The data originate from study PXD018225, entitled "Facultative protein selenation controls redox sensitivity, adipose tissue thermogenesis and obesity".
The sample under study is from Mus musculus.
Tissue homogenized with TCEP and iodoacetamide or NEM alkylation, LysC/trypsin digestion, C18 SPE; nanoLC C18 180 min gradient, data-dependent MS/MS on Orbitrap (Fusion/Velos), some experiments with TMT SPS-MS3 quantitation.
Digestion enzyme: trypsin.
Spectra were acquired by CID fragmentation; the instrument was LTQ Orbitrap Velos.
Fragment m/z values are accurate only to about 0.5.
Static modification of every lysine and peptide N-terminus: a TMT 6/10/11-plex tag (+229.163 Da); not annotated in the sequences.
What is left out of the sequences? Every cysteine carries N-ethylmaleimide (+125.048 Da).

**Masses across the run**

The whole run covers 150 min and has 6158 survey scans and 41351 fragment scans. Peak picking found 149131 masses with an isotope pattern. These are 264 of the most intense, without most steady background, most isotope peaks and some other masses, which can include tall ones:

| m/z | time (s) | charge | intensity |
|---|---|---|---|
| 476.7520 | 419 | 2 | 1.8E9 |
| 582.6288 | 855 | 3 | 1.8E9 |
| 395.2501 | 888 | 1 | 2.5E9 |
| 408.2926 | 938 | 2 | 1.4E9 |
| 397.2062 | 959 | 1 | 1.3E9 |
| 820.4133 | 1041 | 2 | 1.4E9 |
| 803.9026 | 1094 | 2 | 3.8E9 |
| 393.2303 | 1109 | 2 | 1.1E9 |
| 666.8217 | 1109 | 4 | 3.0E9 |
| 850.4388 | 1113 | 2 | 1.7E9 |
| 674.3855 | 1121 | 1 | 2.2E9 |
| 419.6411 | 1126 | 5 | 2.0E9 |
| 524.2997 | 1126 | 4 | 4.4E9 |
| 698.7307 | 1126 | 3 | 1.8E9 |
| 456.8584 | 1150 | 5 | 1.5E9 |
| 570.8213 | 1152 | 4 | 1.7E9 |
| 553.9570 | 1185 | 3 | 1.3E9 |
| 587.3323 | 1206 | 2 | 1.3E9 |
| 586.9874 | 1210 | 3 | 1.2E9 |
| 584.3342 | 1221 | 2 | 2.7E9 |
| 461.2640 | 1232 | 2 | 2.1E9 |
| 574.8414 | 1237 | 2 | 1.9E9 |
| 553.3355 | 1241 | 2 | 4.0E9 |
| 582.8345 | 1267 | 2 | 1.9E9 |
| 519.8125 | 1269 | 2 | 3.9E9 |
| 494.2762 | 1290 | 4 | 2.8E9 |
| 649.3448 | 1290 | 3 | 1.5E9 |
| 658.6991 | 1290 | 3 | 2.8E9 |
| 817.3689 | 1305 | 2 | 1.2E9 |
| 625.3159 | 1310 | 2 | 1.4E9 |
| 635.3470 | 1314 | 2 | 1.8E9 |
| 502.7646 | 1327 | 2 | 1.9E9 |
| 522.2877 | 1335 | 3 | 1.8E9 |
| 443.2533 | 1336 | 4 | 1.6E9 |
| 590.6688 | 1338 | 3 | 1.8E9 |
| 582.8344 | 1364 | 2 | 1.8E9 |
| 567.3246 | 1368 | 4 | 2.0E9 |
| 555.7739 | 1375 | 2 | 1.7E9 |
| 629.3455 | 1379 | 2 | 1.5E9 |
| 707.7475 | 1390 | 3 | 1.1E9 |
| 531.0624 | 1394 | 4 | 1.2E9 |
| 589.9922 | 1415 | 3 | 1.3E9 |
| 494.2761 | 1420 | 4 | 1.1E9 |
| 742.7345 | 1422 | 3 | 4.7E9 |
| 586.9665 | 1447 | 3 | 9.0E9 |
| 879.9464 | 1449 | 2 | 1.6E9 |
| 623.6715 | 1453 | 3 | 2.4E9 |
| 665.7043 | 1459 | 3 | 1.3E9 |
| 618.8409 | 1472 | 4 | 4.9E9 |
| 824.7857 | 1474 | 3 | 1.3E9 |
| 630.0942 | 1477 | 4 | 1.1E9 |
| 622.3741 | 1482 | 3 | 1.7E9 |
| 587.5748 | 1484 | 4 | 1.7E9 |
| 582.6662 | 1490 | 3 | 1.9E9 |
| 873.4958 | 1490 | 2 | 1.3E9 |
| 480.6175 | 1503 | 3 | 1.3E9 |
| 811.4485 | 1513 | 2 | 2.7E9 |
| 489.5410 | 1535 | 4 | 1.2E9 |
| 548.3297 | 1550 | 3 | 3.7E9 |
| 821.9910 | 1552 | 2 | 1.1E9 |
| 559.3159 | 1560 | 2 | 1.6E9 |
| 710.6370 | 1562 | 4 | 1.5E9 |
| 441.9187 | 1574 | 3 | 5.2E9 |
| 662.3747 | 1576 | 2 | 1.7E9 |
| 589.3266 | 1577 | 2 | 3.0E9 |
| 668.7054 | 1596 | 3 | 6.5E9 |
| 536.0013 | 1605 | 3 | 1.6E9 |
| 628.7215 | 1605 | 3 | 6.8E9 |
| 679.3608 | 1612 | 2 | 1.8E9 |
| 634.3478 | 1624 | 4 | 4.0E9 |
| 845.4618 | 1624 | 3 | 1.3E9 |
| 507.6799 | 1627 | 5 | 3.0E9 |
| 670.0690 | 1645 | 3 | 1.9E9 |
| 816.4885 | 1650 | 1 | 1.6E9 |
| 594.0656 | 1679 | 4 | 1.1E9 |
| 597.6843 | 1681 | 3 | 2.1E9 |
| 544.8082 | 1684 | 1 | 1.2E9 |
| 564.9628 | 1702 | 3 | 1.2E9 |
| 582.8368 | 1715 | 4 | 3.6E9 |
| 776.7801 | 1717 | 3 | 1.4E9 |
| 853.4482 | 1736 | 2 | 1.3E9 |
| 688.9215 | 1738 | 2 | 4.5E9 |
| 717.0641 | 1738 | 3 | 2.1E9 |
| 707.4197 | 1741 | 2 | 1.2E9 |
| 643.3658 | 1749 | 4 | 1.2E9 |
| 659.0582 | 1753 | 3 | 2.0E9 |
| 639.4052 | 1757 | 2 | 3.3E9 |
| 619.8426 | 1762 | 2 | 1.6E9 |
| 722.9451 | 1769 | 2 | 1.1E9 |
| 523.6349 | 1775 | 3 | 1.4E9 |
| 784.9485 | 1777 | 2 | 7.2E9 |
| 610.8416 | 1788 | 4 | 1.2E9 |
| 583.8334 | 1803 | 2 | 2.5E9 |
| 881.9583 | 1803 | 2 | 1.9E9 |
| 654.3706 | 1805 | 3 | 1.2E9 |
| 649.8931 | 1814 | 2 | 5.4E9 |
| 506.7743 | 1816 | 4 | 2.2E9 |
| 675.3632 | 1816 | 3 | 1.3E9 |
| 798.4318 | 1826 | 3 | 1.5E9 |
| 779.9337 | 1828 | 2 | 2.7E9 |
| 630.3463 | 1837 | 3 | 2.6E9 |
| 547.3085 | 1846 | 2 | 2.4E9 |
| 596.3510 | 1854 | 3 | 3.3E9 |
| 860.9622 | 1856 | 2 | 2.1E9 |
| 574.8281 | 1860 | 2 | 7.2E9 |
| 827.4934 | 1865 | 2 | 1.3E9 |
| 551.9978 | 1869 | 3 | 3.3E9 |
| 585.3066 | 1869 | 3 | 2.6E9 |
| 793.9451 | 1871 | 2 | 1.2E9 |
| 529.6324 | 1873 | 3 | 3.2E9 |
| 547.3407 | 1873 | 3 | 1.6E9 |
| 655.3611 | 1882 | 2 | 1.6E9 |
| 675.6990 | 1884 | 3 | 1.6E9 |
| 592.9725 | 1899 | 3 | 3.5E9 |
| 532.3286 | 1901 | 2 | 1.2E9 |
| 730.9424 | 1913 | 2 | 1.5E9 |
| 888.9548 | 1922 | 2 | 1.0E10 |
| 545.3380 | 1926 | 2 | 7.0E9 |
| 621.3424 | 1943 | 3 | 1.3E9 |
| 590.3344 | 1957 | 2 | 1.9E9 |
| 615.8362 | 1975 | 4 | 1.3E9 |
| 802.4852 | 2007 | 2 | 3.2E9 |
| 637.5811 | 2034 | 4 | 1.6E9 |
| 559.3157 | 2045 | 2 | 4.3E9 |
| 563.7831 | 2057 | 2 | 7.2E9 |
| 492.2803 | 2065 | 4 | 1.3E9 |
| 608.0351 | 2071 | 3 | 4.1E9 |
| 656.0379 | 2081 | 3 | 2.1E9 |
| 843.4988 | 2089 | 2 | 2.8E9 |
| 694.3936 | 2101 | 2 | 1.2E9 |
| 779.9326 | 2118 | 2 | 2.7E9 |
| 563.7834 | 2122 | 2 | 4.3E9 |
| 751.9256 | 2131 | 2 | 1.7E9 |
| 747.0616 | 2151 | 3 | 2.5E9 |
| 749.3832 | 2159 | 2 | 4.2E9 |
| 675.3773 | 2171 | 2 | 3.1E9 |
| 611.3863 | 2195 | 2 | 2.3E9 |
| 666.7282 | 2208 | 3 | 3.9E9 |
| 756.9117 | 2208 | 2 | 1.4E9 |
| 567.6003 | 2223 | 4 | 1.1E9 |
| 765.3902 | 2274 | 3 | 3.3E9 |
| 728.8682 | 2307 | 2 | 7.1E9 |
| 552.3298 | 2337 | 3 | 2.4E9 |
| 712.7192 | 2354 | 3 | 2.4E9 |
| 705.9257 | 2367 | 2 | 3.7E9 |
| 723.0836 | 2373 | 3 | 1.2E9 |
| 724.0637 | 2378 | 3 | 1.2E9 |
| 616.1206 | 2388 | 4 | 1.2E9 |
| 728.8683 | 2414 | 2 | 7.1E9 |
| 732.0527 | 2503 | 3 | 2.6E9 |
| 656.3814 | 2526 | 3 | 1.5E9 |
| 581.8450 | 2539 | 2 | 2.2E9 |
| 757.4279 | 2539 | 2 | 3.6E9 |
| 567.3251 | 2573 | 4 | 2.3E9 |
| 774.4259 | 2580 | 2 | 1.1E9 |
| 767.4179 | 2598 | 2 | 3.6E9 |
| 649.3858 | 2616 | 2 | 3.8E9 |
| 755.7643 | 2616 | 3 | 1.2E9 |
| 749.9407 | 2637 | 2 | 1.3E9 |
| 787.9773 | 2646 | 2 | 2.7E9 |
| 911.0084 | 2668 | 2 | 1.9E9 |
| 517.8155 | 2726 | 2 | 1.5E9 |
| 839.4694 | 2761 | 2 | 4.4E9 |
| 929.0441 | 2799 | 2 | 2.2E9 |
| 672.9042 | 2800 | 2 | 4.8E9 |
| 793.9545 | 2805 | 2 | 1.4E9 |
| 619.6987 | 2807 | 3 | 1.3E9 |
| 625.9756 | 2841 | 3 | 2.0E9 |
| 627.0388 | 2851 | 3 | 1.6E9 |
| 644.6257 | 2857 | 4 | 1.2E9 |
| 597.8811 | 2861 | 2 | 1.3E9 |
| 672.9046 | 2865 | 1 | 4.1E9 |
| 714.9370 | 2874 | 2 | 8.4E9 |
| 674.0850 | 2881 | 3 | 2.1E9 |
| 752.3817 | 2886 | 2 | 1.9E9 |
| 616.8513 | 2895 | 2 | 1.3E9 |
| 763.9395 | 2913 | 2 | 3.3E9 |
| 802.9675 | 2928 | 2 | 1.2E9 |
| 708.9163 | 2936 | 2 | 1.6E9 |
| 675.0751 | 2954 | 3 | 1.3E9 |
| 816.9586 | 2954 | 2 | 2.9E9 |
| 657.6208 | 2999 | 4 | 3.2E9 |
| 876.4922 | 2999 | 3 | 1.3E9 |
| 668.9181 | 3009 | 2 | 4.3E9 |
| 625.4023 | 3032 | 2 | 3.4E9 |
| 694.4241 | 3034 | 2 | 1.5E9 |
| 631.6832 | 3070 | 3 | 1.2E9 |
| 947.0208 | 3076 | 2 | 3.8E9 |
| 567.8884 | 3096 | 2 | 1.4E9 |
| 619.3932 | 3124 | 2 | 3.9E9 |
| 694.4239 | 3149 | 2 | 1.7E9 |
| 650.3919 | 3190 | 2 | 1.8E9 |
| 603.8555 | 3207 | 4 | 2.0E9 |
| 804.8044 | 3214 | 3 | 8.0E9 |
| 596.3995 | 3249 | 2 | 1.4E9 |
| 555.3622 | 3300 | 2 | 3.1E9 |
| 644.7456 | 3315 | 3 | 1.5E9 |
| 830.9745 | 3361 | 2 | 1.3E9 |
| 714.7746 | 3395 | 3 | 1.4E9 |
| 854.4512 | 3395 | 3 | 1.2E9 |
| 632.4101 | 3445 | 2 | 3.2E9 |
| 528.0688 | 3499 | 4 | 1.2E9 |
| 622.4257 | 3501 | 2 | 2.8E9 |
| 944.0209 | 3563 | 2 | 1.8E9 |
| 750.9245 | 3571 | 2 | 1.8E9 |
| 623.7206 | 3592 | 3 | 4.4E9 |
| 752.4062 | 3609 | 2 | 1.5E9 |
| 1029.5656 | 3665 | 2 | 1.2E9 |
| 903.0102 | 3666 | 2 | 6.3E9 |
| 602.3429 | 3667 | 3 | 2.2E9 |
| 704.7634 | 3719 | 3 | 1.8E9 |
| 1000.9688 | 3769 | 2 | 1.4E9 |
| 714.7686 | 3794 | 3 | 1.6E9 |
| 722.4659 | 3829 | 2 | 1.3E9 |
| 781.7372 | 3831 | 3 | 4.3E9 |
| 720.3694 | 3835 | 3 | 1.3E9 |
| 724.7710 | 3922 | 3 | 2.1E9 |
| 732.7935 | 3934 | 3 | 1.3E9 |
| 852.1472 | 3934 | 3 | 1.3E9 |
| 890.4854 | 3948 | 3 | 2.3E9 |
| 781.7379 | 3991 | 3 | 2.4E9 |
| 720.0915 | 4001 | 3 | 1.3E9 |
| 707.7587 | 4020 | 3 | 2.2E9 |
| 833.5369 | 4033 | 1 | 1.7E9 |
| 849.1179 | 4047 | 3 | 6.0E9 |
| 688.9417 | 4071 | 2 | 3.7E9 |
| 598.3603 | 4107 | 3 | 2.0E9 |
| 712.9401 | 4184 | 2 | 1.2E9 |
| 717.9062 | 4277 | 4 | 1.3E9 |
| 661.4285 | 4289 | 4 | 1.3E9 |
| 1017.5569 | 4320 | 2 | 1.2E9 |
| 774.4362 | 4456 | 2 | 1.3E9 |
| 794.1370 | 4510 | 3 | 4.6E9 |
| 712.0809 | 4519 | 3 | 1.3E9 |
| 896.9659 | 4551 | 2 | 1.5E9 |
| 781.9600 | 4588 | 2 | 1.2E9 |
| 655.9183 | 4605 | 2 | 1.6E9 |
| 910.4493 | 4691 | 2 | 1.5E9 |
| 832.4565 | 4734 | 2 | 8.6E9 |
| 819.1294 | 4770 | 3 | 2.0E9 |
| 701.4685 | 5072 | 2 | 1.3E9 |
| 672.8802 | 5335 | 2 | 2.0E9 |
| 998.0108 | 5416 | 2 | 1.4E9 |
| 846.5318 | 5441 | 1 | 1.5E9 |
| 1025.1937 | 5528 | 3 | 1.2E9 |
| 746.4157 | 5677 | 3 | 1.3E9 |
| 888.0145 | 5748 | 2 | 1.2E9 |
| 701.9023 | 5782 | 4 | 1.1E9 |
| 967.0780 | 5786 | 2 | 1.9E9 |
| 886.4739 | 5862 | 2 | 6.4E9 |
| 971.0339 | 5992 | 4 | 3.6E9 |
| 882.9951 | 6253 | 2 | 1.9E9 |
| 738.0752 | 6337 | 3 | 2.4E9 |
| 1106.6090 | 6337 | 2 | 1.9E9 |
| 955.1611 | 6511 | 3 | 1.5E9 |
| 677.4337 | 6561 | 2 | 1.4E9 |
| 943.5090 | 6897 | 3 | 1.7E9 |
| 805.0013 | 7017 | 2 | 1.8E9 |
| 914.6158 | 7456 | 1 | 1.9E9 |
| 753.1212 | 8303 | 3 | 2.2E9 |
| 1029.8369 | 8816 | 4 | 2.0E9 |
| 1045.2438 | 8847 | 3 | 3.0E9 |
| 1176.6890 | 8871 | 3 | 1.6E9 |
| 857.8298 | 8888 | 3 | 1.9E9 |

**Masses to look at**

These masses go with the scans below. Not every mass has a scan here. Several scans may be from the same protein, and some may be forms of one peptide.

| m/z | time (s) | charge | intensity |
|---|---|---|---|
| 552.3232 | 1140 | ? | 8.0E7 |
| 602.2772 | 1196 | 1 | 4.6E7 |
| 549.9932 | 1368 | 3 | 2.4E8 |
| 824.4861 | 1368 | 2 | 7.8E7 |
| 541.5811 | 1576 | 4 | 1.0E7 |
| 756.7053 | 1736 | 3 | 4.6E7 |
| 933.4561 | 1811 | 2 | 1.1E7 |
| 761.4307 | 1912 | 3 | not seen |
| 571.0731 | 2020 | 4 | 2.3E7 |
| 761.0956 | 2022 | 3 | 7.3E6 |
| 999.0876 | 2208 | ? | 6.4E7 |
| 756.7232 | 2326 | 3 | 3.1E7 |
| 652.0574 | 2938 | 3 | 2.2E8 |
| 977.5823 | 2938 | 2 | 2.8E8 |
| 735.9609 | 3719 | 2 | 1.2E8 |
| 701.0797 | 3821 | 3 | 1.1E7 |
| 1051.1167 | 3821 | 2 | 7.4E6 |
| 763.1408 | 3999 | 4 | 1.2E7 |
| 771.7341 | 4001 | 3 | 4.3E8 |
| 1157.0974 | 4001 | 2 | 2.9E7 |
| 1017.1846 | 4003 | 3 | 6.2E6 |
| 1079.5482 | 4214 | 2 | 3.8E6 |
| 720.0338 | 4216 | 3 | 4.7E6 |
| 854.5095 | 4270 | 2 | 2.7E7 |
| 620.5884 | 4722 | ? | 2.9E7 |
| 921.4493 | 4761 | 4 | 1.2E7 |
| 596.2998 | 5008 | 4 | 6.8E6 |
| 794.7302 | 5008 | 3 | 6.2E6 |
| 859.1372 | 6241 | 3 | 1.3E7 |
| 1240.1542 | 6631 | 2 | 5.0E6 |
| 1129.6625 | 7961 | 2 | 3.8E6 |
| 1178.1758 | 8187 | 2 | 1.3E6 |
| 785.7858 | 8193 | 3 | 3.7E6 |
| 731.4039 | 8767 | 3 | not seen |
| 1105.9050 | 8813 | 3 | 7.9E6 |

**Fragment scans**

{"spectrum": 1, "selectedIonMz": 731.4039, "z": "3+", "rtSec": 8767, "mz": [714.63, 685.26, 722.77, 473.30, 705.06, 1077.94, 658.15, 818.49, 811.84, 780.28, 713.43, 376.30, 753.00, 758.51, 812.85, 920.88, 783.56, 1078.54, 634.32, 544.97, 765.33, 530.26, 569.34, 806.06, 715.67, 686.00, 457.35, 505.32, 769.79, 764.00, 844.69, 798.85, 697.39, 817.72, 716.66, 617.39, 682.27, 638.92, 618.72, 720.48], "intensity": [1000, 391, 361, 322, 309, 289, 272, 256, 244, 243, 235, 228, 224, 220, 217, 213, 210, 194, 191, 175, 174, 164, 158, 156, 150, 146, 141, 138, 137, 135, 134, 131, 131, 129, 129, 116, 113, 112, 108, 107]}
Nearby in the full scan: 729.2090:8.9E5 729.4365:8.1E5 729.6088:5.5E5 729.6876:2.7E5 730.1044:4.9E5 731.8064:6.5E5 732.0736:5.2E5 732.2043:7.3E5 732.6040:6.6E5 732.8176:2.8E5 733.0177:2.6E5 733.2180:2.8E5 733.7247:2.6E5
Call: QVLLCFQQLMEEK, very likely, 90%
Explained peaks: 376.30 -> y(1), 457.35 -> b(2), 505.32 -> y(2), 530.26 -> b(6)²⁺, 617.39 -> y(3)-NH3, 634.32 -> y(3), 658.15 -> b(8)²⁺, 714.63 -> b(9)²⁺, 765.33 -> y(4), 780.28 -> b(10)²⁺, 811.84 -> y(10)²⁺, 844.69 -> b(11)²⁺

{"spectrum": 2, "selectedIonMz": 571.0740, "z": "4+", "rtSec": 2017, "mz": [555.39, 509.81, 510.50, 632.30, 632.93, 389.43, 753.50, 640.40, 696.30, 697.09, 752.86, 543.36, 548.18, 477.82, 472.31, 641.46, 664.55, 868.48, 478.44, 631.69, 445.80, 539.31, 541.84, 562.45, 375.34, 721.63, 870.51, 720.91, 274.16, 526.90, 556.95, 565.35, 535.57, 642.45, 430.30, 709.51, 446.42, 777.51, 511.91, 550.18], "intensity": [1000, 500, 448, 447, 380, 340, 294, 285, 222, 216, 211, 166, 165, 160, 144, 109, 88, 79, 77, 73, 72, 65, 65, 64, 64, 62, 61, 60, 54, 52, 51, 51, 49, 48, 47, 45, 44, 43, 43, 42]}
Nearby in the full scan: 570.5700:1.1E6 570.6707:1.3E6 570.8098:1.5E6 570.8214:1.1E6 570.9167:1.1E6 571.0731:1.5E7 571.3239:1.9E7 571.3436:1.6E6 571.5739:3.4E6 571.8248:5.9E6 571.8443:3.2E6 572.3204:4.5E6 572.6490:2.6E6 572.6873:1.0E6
Call: TVPLHLEEDIRPEM(ox)K, near certain, 99%
Explained peaks: 375.34 -> y(4)²⁺, 389.43 -> b(5)²⁺, 430.30 -> b(2), 445.80 -> b(6)²⁺, 510.50 -> b(7)²⁺, 548.18 -> y(11)³⁺, 632.30 -> b(9)²⁺ or y(8)²⁺, 640.40 -> b(4), 641.46 -> b(4)+i, 696.30 -> y(9)²⁺, 752.86 -> y(10)²⁺, 777.51 -> b(5)

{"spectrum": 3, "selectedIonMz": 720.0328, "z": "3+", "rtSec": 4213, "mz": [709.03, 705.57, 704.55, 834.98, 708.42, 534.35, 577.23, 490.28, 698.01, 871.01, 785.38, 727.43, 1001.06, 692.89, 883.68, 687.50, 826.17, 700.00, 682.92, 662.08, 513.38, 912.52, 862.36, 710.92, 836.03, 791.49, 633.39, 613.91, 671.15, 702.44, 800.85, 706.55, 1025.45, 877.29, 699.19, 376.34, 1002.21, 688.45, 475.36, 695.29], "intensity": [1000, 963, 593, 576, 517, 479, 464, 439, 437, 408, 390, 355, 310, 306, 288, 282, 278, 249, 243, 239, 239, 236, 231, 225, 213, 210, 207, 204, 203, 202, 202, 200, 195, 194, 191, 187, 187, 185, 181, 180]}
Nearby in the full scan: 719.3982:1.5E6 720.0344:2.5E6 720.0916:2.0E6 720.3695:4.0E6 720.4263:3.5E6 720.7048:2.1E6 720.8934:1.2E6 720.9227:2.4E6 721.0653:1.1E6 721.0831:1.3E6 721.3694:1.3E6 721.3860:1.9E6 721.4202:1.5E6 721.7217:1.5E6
Call: DVFASYLNSNIQSPSMR, very likely, 90%
Explained peaks: 490.28 -> y(4), 577.23 -> y(5), 613.91 -> b(9)²⁺, 671.15 -> b(10)²⁺, 705.57 -> y(12)²⁺ or y(6), 727.43 -> b(11)²⁺, 791.49 -> b(12)²⁺, 826.17 -> b(13)-H2O²⁺, 834.98 -> b(13)²⁺, 883.68 -> b(14)²⁺, 912.52 -> b(6), 1025.45 -> b(7)

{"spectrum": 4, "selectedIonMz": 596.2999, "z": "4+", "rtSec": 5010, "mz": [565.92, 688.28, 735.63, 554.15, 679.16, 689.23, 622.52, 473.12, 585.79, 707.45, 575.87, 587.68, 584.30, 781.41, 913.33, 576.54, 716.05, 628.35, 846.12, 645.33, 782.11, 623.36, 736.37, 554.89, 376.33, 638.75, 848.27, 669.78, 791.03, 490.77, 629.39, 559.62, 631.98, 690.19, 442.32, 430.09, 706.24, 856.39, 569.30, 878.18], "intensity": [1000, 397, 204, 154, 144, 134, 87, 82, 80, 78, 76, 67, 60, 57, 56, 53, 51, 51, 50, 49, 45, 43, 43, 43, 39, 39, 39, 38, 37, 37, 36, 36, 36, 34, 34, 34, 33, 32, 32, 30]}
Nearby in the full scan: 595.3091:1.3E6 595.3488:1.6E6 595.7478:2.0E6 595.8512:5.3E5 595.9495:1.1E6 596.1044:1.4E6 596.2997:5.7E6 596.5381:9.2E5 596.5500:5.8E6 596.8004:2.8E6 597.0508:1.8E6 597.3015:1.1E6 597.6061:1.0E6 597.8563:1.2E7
Call: DCDPQLLHHLCWGPLR, near certain, 99%
Explained peaks: 442.32 -> y(4), 554.15 -> y(8)²⁺, 565.92 -> y(13)³⁺, 622.52 -> y(9)²⁺, 628.35 -> y(5), 679.16 -> y(10)²⁺, 688.28 -> b(3), 689.23 -> b(3)+i, 707.45 -> b(9)²⁺, 735.63 -> y(11)²⁺, 856.39 -> y(6), 913.33 -> b(5)

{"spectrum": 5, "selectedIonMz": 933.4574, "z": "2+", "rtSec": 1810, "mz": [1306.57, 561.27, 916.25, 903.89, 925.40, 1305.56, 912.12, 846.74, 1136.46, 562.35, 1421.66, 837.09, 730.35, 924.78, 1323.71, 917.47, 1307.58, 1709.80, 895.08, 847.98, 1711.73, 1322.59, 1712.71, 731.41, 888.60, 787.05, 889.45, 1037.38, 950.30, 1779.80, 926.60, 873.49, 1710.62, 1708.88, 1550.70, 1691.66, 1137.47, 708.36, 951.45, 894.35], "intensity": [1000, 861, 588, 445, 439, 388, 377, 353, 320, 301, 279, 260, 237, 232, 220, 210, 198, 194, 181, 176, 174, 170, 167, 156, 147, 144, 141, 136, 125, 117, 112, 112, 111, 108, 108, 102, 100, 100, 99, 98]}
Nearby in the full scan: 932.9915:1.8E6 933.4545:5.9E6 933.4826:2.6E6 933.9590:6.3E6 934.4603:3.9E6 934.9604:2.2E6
Call: SEDFQNSVWSGPAGR, near certain, 99%
Explained peaks: 561.27 -> b(3), 562.35 -> b(3)+i, 708.36 -> b(4), 730.35 -> y(7), 916.25 -> y(9), 925.40 -> precursor-NH3²⁺, 950.30 -> b(6), 1037.38 -> b(7), 1136.46 -> b(8), 1137.47 -> b(8)+i, 1305.56 -> y(12), 1322.59 -> b(9), 1691.66 -> b(14)

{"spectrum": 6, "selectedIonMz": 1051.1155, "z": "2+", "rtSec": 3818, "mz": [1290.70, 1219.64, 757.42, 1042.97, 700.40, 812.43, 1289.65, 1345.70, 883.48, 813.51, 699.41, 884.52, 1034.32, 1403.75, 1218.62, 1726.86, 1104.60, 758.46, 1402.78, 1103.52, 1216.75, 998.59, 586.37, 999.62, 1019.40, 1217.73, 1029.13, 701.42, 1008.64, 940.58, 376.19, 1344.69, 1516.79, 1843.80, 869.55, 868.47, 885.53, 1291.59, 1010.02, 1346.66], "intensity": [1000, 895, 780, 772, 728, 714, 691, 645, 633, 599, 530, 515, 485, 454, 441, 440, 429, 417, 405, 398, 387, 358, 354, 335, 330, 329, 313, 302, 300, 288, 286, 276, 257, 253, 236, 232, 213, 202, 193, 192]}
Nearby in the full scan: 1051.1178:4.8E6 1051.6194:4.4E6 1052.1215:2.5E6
Call: NNQLIAGYLQGPNIK, near certain, 99%
Explained peaks: 376.19 -> y(1), 586.37 -> b(3) or y(3)-NH3, 699.41 -> b(4), 700.40 -> y(4), 701.42 -> y(4)+i, 757.42 -> y(5), 758.46 -> y(5)+i, 812.43 -> b(5), 868.47 -> y(6)-NH3, 883.48 -> b(6), 885.53 -> y(6), 940.58 -> b(7), 998.59 -> y(7), 1103.52 -> b(8), 1216.75 -> b(9), 1217.73 -> b(9)+i, 1218.62 -> y(9), 1289.65 -> y(10), 1344.69 -> b(10), 1402.78 -> y(11)

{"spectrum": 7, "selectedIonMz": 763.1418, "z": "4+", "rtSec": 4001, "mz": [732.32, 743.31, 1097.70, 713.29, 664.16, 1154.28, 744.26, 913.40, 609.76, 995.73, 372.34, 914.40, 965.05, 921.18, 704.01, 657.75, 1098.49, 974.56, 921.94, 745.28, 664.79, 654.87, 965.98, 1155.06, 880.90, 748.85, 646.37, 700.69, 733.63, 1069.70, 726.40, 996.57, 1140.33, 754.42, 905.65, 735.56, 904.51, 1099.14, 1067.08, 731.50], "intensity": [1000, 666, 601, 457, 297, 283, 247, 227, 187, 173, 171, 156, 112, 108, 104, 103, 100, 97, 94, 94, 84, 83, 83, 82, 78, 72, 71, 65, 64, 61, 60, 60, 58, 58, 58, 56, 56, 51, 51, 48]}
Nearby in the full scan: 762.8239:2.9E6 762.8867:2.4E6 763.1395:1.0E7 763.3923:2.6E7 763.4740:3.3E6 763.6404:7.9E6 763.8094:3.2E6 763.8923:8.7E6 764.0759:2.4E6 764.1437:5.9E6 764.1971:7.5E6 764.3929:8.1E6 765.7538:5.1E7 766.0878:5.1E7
Call: RCEVNSKPISEYFGIPCENR, very likely, 90%
Explained peaks: 372.34 -> b(3)²⁺ or y(5)²⁺, 609.76 -> b(11)³⁺, 646.37 -> y(4), 713.29 -> b(13)³⁺, 732.32 -> b(14)³⁺, 743.31 -> y(5) or b(3), 913.40 -> y(7), 914.40 -> y(7)+i, 921.18 -> b(18)³⁺, 995.73 -> b(12)²⁺, 1097.70 -> b(14)²⁺, 1154.28 -> y(17)²⁺ or b(15)²⁺

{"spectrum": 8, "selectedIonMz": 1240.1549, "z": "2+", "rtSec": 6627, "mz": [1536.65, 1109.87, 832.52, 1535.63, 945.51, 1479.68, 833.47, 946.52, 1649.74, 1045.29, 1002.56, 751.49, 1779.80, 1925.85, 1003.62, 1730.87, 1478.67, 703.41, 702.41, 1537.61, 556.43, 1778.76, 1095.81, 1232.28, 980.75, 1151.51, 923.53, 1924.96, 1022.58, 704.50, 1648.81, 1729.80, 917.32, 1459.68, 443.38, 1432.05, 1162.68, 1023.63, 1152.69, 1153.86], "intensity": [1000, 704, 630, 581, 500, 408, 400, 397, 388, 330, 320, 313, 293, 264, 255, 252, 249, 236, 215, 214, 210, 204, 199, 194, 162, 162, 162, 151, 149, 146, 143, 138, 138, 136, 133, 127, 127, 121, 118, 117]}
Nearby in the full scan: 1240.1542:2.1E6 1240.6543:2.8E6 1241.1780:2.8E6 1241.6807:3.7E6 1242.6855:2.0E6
Call: not identified

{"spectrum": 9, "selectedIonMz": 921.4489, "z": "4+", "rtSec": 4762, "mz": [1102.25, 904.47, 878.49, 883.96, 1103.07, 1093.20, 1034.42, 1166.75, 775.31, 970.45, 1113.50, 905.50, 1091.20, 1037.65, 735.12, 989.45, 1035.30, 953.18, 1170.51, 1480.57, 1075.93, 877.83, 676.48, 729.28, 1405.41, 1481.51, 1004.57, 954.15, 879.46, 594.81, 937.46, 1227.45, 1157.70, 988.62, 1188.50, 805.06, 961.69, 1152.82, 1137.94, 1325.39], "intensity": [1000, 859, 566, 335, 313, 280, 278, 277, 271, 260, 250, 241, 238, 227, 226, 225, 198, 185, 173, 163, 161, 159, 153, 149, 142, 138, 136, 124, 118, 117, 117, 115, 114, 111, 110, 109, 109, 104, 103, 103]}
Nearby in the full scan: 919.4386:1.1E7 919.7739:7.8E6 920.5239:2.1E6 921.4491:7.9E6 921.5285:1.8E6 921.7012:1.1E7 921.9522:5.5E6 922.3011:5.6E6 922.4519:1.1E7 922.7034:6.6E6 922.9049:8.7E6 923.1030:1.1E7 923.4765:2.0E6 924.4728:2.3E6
Call: CFSIDNPGYEPEVVAVHPGGDTVAVGGTDGNVR, very likely, 90%
Explained peaks: 735.12 -> y(23)³⁺, 775.31 -> y(8), 805.06 -> y(17)²⁺, 883.96 -> y(27)³⁺, 989.45 -> y(21)²⁺, 1034.42 -> b(6), 1035.30 -> b(6)+i, 1075.93 -> y(32)³⁺, 1093.20 -> y(23)-H2O²⁺, 1102.25 -> y(23)²⁺, 1113.50 -> b(7)-H2O, 1157.70 -> y(24)-H2O²⁺, 1166.75 -> y(24)²⁺, 1170.51 -> b(8)-H2O, 1188.50 -> b(8), 1325.39 -> y(27)²⁺, 1405.41 -> b(24)²⁺, 1480.57 -> b(10), 1481.51 -> b(10)+i

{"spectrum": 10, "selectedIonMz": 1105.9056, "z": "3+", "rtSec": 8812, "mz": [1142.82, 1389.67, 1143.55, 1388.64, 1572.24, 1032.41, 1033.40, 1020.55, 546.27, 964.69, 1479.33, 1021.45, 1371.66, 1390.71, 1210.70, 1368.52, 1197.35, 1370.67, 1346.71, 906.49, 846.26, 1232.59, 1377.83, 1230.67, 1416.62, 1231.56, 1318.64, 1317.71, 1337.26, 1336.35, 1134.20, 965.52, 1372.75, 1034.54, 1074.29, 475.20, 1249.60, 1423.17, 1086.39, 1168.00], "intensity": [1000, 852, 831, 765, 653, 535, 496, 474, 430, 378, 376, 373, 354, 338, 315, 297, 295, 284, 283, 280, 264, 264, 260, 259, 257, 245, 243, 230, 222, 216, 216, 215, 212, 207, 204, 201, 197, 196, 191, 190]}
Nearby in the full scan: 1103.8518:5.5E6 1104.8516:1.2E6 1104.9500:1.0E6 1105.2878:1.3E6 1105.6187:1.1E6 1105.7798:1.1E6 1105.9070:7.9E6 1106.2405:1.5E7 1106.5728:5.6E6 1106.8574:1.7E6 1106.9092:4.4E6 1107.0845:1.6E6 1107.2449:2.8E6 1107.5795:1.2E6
Call: LITWYNPLSAPELELDQAGENSVANWR, very likely, 90%
Explained peaks: 475.20 -> y(3), 546.27 -> y(4), 846.26 -> y(7), 906.49 -> b(5), 964.69 -> y(17)²⁺, 1020.55 -> b(6), 1021.45 -> b(6)+i, 1032.41 -> y(9), 1086.39 -> y(10)-NH3, 1142.82 -> b(18)²⁺, 1230.67 -> b(8), 1231.56 -> y(11), 1317.71 -> b(9), 1336.35 -> b(22)²⁺, 1346.71 -> y(12), 1370.67 -> b(10)-H2O, 1388.64 -> b(10)

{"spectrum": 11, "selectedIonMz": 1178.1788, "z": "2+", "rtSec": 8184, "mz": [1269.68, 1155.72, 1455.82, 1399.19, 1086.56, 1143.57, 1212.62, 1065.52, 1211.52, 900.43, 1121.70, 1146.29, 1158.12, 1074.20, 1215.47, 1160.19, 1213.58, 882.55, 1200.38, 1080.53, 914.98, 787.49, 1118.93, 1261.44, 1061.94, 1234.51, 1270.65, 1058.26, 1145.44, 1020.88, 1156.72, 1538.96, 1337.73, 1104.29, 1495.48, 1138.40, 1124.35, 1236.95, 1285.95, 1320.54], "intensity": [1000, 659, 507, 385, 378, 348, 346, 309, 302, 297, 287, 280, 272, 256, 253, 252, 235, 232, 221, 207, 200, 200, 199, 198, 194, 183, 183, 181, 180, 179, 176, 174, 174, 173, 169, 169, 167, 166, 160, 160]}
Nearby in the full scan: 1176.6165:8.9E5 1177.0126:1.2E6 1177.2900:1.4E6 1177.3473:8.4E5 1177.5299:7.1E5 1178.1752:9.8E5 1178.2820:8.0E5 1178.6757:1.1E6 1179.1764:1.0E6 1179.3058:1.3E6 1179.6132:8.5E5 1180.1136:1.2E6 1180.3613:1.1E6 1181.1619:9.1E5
Call: DVLETLWGGPANLEAIAK, very likely, 90%
Explained peaks: 787.49 -> b(5), 882.55 -> b(6)-H2O, 900.43 -> b(6), 1086.56 -> b(7), 1143.57 -> b(8), 1155.72 -> y(9), 1156.72 -> y(9)+i, 1212.62 -> y(10), 1213.58 -> y(10)+i, 1269.68 -> y(11), 1270.65 -> y(11)+i, 1455.82 -> y(12)

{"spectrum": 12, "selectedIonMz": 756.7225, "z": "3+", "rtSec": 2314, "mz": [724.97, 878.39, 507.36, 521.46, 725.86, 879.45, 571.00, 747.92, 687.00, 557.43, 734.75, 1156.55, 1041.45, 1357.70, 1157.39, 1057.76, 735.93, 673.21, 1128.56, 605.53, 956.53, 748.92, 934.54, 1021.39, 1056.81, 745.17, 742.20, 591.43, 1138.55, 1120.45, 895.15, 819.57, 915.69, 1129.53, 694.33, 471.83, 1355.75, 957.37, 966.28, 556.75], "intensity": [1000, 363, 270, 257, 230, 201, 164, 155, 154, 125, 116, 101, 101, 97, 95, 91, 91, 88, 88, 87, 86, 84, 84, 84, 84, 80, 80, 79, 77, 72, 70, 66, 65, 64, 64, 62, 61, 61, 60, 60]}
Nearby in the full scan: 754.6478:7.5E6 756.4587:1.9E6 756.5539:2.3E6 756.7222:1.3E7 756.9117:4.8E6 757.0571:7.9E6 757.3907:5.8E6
Call: no peptide assigned

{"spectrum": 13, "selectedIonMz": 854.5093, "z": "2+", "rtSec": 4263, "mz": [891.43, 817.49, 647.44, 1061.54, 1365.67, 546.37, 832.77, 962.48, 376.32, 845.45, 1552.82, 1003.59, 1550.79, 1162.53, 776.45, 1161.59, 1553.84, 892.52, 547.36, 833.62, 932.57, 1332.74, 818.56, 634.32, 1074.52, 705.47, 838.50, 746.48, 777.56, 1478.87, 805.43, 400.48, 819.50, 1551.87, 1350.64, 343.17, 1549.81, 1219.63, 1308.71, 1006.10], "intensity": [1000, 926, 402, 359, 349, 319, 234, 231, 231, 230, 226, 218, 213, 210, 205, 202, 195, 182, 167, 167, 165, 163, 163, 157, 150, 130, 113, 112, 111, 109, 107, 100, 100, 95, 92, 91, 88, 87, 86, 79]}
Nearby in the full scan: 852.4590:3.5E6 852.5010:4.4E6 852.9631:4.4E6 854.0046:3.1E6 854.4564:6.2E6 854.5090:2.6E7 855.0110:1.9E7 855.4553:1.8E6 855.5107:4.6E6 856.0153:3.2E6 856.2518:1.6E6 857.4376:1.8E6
Call: IGFSAADAVTGLK, near certain, 99%
Explained peaks: 343.17 -> b(1), 376.32 -> y(1), 546.37 -> y(3), 634.32 -> b(4), 647.44 -> y(4), 705.47 -> b(5), 746.48 -> y(5), 776.45 -> b(6), 777.56 -> b(6)+i, 817.49 -> y(6), 818.56 -> y(6)+i, 845.45 -> precursor-H2O²⁺, 891.43 -> b(7), 892.52 -> b(7)+i, 932.57 -> y(7), 962.48 -> b(8), 1003.59 -> y(8), 1061.54 -> b(9), 1074.52 -> y(9), 1161.59 -> y(10), 1162.53 -> b(10), 1219.63 -> b(11), 1308.71 -> y(11), 1332.74 -> b(12), 1365.67 -> y(12)

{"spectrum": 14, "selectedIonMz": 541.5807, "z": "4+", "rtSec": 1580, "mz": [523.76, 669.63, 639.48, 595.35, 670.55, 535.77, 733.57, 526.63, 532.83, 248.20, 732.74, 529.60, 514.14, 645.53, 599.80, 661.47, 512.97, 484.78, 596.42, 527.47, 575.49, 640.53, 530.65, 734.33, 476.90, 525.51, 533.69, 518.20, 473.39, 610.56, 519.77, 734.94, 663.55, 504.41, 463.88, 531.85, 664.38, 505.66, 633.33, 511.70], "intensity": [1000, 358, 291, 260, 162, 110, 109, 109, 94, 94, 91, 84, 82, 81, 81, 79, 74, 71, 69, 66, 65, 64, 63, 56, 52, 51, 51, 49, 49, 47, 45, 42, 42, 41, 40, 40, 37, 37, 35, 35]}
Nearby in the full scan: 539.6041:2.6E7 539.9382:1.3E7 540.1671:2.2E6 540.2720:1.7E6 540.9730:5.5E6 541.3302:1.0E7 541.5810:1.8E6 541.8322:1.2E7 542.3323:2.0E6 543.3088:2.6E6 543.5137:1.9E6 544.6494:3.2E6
Call: unassigned

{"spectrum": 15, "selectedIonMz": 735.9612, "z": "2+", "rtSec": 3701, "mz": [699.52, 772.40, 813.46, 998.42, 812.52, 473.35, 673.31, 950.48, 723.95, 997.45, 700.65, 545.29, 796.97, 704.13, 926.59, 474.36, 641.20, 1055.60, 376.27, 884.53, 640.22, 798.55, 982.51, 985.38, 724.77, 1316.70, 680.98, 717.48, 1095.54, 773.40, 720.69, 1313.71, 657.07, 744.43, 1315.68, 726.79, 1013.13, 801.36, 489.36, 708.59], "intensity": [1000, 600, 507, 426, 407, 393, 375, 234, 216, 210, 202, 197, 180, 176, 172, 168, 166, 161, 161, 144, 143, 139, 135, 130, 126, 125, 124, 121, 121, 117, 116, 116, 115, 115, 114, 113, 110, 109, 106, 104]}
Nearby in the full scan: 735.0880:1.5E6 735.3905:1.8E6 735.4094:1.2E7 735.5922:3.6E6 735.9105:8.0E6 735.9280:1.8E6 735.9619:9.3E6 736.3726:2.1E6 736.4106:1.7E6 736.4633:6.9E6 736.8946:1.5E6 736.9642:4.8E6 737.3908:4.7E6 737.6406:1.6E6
Call: WEQVPLIK, near certain, 99%
Explained peaks: 376.27 -> y(1), 489.36 -> y(2), 545.29 -> b(2), 673.31 -> b(3), 699.52 -> y(4), 700.65 -> y(4)+i, 726.79 -> precursor-H2O²⁺, 744.43 -> a(4), 772.40 -> b(4), 773.40 -> b(4)+i, 798.55 -> y(5), 926.59 -> y(6), 982.51 -> b(6), 1055.60 -> y(7), 1095.54 -> b(7)

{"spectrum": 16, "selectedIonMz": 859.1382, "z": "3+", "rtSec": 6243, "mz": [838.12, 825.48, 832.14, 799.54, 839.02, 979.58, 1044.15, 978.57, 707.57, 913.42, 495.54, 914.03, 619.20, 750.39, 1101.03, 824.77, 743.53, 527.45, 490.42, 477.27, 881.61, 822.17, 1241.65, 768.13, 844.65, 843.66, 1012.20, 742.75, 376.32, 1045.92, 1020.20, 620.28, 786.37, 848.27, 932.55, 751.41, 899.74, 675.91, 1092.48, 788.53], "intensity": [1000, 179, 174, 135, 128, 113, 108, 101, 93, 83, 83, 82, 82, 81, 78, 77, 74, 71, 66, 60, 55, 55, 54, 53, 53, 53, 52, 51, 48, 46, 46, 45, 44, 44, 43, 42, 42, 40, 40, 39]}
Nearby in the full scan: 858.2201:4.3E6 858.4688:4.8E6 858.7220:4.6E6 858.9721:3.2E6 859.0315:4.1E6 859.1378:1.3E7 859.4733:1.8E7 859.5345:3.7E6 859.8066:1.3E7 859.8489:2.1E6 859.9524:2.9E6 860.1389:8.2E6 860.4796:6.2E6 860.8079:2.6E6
Call: M(ox)KGFDVFNALDLMENK, very likely, 90%
Explained peaks: 376.32 -> y(1), 490.42 -> y(2), 527.45 -> b(5)²⁺, 619.20 -> y(3), 707.57 -> b(8)²⁺, 750.39 -> y(4), 751.41 -> y(4)+i, 799.54 -> b(10)²⁺, 913.42 -> b(12)²⁺, 978.57 -> y(6)

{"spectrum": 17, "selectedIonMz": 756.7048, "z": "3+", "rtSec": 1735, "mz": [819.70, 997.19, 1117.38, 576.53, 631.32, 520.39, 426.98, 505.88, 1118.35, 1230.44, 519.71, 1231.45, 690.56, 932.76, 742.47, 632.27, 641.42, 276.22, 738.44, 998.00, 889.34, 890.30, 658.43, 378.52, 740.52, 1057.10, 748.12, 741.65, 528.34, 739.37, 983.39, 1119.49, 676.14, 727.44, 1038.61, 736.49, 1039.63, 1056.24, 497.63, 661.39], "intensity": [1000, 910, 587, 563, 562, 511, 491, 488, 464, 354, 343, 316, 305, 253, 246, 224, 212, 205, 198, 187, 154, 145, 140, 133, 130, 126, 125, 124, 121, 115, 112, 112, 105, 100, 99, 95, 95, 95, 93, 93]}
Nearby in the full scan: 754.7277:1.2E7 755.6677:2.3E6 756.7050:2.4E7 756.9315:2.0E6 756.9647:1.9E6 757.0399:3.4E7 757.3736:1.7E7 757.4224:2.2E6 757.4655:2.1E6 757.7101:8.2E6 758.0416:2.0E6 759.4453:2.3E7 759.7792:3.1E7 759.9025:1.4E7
Call: RGTPNPWLCEEPEETR, near certain, 99%
Explained peaks: 276.22 -> y(2), 378.52 -> b(5)²⁺, 426.98 -> b(6)²⁺, 519.71 -> b(7)²⁺, 576.53 -> b(8)²⁺, 631.32 -> y(5), 632.27 -> y(5)+i, 641.42 -> b(4), 690.56 -> b(9)²⁺, 727.44 -> a(5), 738.44 -> b(5)-NH3, 739.37 -> b(5)-NH3+i, 819.70 -> b(11)²⁺, 889.34 -> y(7), 932.76 -> b(13)²⁺ or y(15)-H2O²⁺, 997.19 -> b(14)²⁺, 1038.61 -> b(7) or b(15)-H2O²⁺, 1117.38 -> y(8), 1118.35 -> y(8)+i, 1230.44 -> y(9), 1231.45 -> y(9)+i

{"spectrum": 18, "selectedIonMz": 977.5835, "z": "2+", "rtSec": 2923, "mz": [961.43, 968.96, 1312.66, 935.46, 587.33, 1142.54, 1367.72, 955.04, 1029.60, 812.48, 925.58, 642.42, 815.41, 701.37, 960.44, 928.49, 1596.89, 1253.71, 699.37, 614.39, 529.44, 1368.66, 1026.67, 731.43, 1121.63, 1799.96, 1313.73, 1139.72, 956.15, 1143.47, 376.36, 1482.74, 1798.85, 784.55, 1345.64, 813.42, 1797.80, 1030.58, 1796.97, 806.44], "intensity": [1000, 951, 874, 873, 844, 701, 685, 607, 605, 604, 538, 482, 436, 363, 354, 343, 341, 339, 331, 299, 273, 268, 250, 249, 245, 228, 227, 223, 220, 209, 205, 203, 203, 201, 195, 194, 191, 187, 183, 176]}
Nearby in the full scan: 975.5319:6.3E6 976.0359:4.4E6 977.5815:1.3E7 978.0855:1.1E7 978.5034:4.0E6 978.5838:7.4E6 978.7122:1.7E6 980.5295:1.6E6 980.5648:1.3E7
Call: QNGIGILTLNNPNK, near certain, 99%
Explained peaks: 376.36 -> y(1), 529.44 -> b(3), 587.33 -> y(3), 614.39 -> a(4), 642.42 -> b(4), 699.37 -> b(5), 701.37 -> y(4), 784.55 -> a(6), 812.48 -> b(6), 813.42 -> b(6)+i, 815.41 -> y(5), 925.58 -> b(7), 928.49 -> y(6), 968.96 -> precursor-H2O²⁺, 1026.67 -> b(8), 1029.60 -> y(7), 1030.58 -> y(7)+i, 1121.63 -> b(9)-H2O, 1139.72 -> b(9), 1142.54 -> y(8), 1143.47 -> y(8)+i, 1253.71 -> b(10), 1312.66 -> y(10), 1313.73 -> y(10)+i, 1367.72 -> b(11), 1368.66 -> b(11)+i, 1482.74 -> y(12), 1596.89 -> y(13)

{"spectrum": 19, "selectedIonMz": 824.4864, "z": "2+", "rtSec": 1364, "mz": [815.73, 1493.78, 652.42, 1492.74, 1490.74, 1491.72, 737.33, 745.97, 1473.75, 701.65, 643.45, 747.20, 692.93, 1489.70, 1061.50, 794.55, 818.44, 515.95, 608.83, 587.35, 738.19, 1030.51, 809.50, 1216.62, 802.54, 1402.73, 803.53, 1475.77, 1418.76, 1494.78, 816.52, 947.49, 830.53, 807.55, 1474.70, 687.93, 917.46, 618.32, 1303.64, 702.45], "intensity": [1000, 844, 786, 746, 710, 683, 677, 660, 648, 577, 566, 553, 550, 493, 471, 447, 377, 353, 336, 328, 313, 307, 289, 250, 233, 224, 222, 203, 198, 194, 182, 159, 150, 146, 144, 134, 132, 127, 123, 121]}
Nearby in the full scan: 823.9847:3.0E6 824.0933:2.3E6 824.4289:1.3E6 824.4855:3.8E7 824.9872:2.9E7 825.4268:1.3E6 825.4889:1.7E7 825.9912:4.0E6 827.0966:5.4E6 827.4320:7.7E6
Call: KNESLWSVAR, near certain, 99%
Explained peaks: 515.95 -> b(5)²⁺, 587.35 -> b(1), 608.83 -> b(6)²⁺, 618.32 -> y(5), 652.42 -> b(7)²⁺, 737.33 -> b(9)²⁺, 802.54 -> a(3), 815.73 -> precursor-H2O²⁺, 818.44 -> y(7), 830.53 -> b(3), 917.46 -> b(4), 947.49 -> y(8), 1030.51 -> b(5), 1061.50 -> y(9), 1216.62 -> b(6), 1303.64 -> b(7), 1402.73 -> b(8), 1473.75 -> b(9), 1474.70 -> b(9)+i

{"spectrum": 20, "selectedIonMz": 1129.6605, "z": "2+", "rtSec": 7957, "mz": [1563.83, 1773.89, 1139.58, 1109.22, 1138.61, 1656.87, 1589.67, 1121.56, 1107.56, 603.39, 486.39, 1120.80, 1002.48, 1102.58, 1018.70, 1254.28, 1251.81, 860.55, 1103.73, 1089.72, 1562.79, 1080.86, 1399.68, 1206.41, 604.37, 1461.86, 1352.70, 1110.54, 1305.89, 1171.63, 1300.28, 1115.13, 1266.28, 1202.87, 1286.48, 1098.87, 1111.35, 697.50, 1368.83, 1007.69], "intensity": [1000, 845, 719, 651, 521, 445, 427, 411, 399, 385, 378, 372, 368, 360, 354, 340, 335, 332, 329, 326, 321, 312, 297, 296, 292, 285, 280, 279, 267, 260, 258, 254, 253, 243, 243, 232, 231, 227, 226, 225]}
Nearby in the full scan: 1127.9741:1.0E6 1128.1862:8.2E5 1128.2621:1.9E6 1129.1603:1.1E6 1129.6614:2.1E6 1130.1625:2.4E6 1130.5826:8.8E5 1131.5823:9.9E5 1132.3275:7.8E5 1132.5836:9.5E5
Call: AGQPLPLTLPPELVPPSFR, very likely, 90%
Explained peaks: 486.39 -> b(3), 603.39 -> y(5), 1007.69 -> b(8), 1121.56 -> precursor-NH3²⁺, 1138.61 -> y(10), 1251.81 -> y(11), 1352.70 -> y(12), 1562.79 -> y(14)

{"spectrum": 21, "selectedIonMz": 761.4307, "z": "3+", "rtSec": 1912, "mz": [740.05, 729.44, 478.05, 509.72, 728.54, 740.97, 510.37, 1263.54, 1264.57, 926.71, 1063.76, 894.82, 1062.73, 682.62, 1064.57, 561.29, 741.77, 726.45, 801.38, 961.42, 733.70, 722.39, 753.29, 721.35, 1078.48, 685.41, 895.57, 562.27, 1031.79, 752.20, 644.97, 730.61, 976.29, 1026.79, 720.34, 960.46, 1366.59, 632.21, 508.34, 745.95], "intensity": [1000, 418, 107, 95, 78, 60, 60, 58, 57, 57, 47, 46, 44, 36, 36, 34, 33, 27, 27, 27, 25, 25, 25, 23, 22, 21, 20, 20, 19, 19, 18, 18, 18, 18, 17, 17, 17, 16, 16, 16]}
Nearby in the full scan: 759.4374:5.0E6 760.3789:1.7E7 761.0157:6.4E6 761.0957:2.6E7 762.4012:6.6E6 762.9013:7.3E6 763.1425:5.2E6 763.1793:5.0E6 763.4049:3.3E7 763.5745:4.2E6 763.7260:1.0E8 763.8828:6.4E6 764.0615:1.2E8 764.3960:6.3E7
Call: no reliable match

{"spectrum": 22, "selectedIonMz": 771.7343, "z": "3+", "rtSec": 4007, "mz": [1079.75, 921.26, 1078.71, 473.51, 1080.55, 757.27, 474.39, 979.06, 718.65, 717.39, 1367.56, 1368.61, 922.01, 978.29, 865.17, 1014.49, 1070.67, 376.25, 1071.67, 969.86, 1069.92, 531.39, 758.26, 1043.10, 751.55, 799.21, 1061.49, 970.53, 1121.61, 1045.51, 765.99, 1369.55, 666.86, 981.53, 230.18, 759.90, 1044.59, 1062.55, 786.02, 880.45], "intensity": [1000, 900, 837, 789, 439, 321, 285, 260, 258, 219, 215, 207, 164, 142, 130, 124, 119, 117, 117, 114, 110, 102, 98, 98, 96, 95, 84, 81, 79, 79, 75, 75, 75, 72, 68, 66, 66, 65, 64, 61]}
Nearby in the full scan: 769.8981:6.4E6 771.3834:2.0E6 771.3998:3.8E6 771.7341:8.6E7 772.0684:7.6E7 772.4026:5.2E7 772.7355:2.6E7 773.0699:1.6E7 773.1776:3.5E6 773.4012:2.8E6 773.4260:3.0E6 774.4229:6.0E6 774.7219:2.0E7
Call: GADIMYTGTLDCWRK, near certain, 99%
Explained peaks: 376.25 -> y(1), 473.51 -> b(3) or y(4)²⁺, 531.39 -> y(5)²⁺, 666.86 -> y(8)²⁺, 717.39 -> b(5) or y(9)²⁺, 718.65 -> y(3), 765.99 -> precursor-H2O³⁺, 799.21 -> y(10)²⁺, 880.45 -> b(6), 921.26 -> y(12)²⁺, 969.86 -> b(14)²⁺ or y(13)-H2O²⁺, 978.29 -> y(13)²⁺, 981.53 -> b(7), 1014.49 -> y(14)²⁺, 1044.59 -> y(5)-NH3, 1061.49 -> y(5), 1062.55 -> y(5)+i, 1121.61 -> b(9)-H2O, 1367.56 -> b(11), 1368.61 -> b(11)+i

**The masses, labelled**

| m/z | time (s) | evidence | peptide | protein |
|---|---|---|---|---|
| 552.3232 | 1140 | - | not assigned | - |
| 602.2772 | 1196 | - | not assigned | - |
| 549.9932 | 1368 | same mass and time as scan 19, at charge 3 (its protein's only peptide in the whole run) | KNESLWSVAR | Gpam (rests on one peptide) |
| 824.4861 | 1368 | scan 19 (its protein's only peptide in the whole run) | KNESLWSVAR | Gpam (rests on one peptide) |
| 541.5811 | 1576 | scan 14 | not assigned | - |
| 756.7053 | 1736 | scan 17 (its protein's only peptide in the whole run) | RGTPNPWLCEEPEETR | Stx8 (rests on one peptide) |
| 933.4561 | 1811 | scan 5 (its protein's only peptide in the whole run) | SEDFQNSVWSGPAGR | Efl1 (rests on one peptide) |
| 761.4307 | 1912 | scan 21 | not assigned | - |
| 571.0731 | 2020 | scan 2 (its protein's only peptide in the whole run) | TVPLHLEEDIRPEM(ox)K | Scd1 (rests on one peptide) |
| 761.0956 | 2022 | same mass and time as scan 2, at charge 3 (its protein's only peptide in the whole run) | TVPLHLEEDIRPEM(ox)K | Scd1 (rests on one peptide) |
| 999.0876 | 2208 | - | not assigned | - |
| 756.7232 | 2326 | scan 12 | not assigned | - |
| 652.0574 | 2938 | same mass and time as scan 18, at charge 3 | QNGIGILTLNNPNK | Echdc1 |
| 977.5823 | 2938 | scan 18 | QNGIGILTLNNPNK | Echdc1 |
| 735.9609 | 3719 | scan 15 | WEQVPLIK | Dtymk |
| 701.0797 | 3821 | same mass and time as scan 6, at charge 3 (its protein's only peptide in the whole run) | NNQLIAGYLQGPNIK | Il1rn (rests on one peptide) |
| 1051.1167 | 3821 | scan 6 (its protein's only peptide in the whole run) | NNQLIAGYLQGPNIK | Il1rn (rests on one peptide) |
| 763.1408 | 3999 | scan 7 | RCEVNSKPISEYFGIPCENR | Echdc1 |
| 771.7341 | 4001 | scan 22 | GADIMYTGTLDCWRK | Slc25a4 |
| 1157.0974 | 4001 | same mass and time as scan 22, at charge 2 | GADIMYTGTLDCWRK | Slc25a4 |
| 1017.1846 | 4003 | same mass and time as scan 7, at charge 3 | RCEVNSKPISEYFGIPCENR | Echdc1 |
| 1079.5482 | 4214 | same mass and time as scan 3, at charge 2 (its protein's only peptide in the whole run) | DVFASYLNSNIQSPSMR | Zcchc8 (rests on one peptide) |
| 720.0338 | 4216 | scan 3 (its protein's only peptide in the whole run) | DVFASYLNSNIQSPSMR | Zcchc8 (rests on one peptide) |
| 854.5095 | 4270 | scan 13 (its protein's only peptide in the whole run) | IGFSAADAVTGLK | Slc33a1 (rests on one peptide) |
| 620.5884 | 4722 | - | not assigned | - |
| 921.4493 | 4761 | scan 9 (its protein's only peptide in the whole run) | CFSIDNPGYEPEVVAVHPGGDTVAVGGTDGNVR | Wdr1 (rests on one peptide) |
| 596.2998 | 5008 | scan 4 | DCDPQLLHHLCWGPLR | Pi4ka |
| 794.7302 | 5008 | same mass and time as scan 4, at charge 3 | DCDPQLLHHLCWGPLR | Pi4ka |
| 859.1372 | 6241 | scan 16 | M(ox)KGFDVFNALDLMENK | Nmt1 |
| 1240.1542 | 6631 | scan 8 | not assigned | - |
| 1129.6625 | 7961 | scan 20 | AGQPLPLTLPPELVPPSFR | Itsn2 |
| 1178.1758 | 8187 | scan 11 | DVLETLWGGPANLEAIAK | Echdc1 |
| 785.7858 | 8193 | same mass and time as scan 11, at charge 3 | DVLETLWGGPANLEAIAK | Echdc1 |
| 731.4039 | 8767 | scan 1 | QVLLCFQQLMEEK | Dtymk |
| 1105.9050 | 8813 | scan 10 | LITWYNPLSAPELELDQAGENSVANWR | Pi4ka |

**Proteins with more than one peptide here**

- Scans 1 and 15: 2 peptides of Thymidylate kinase (Dtymk, P97930). These scans cover residues 77-84 and 159-171 of its 212 residues.
- Scans 4 and 10: 2 peptides of Phosphatidylinositol 4-kinase alpha (Pi4ka, E9Q3L2). These scans cover residues 1208-1223 and 1506-1532 of its 2105 residues.
- Scans 7, 11 and 18: 3 peptides of Ethylmalonyl-CoA decarboxylase (Echdc1, Q9D9V3). These scans cover residues 3-22, 76-89 and 299-316 of its 322 residues.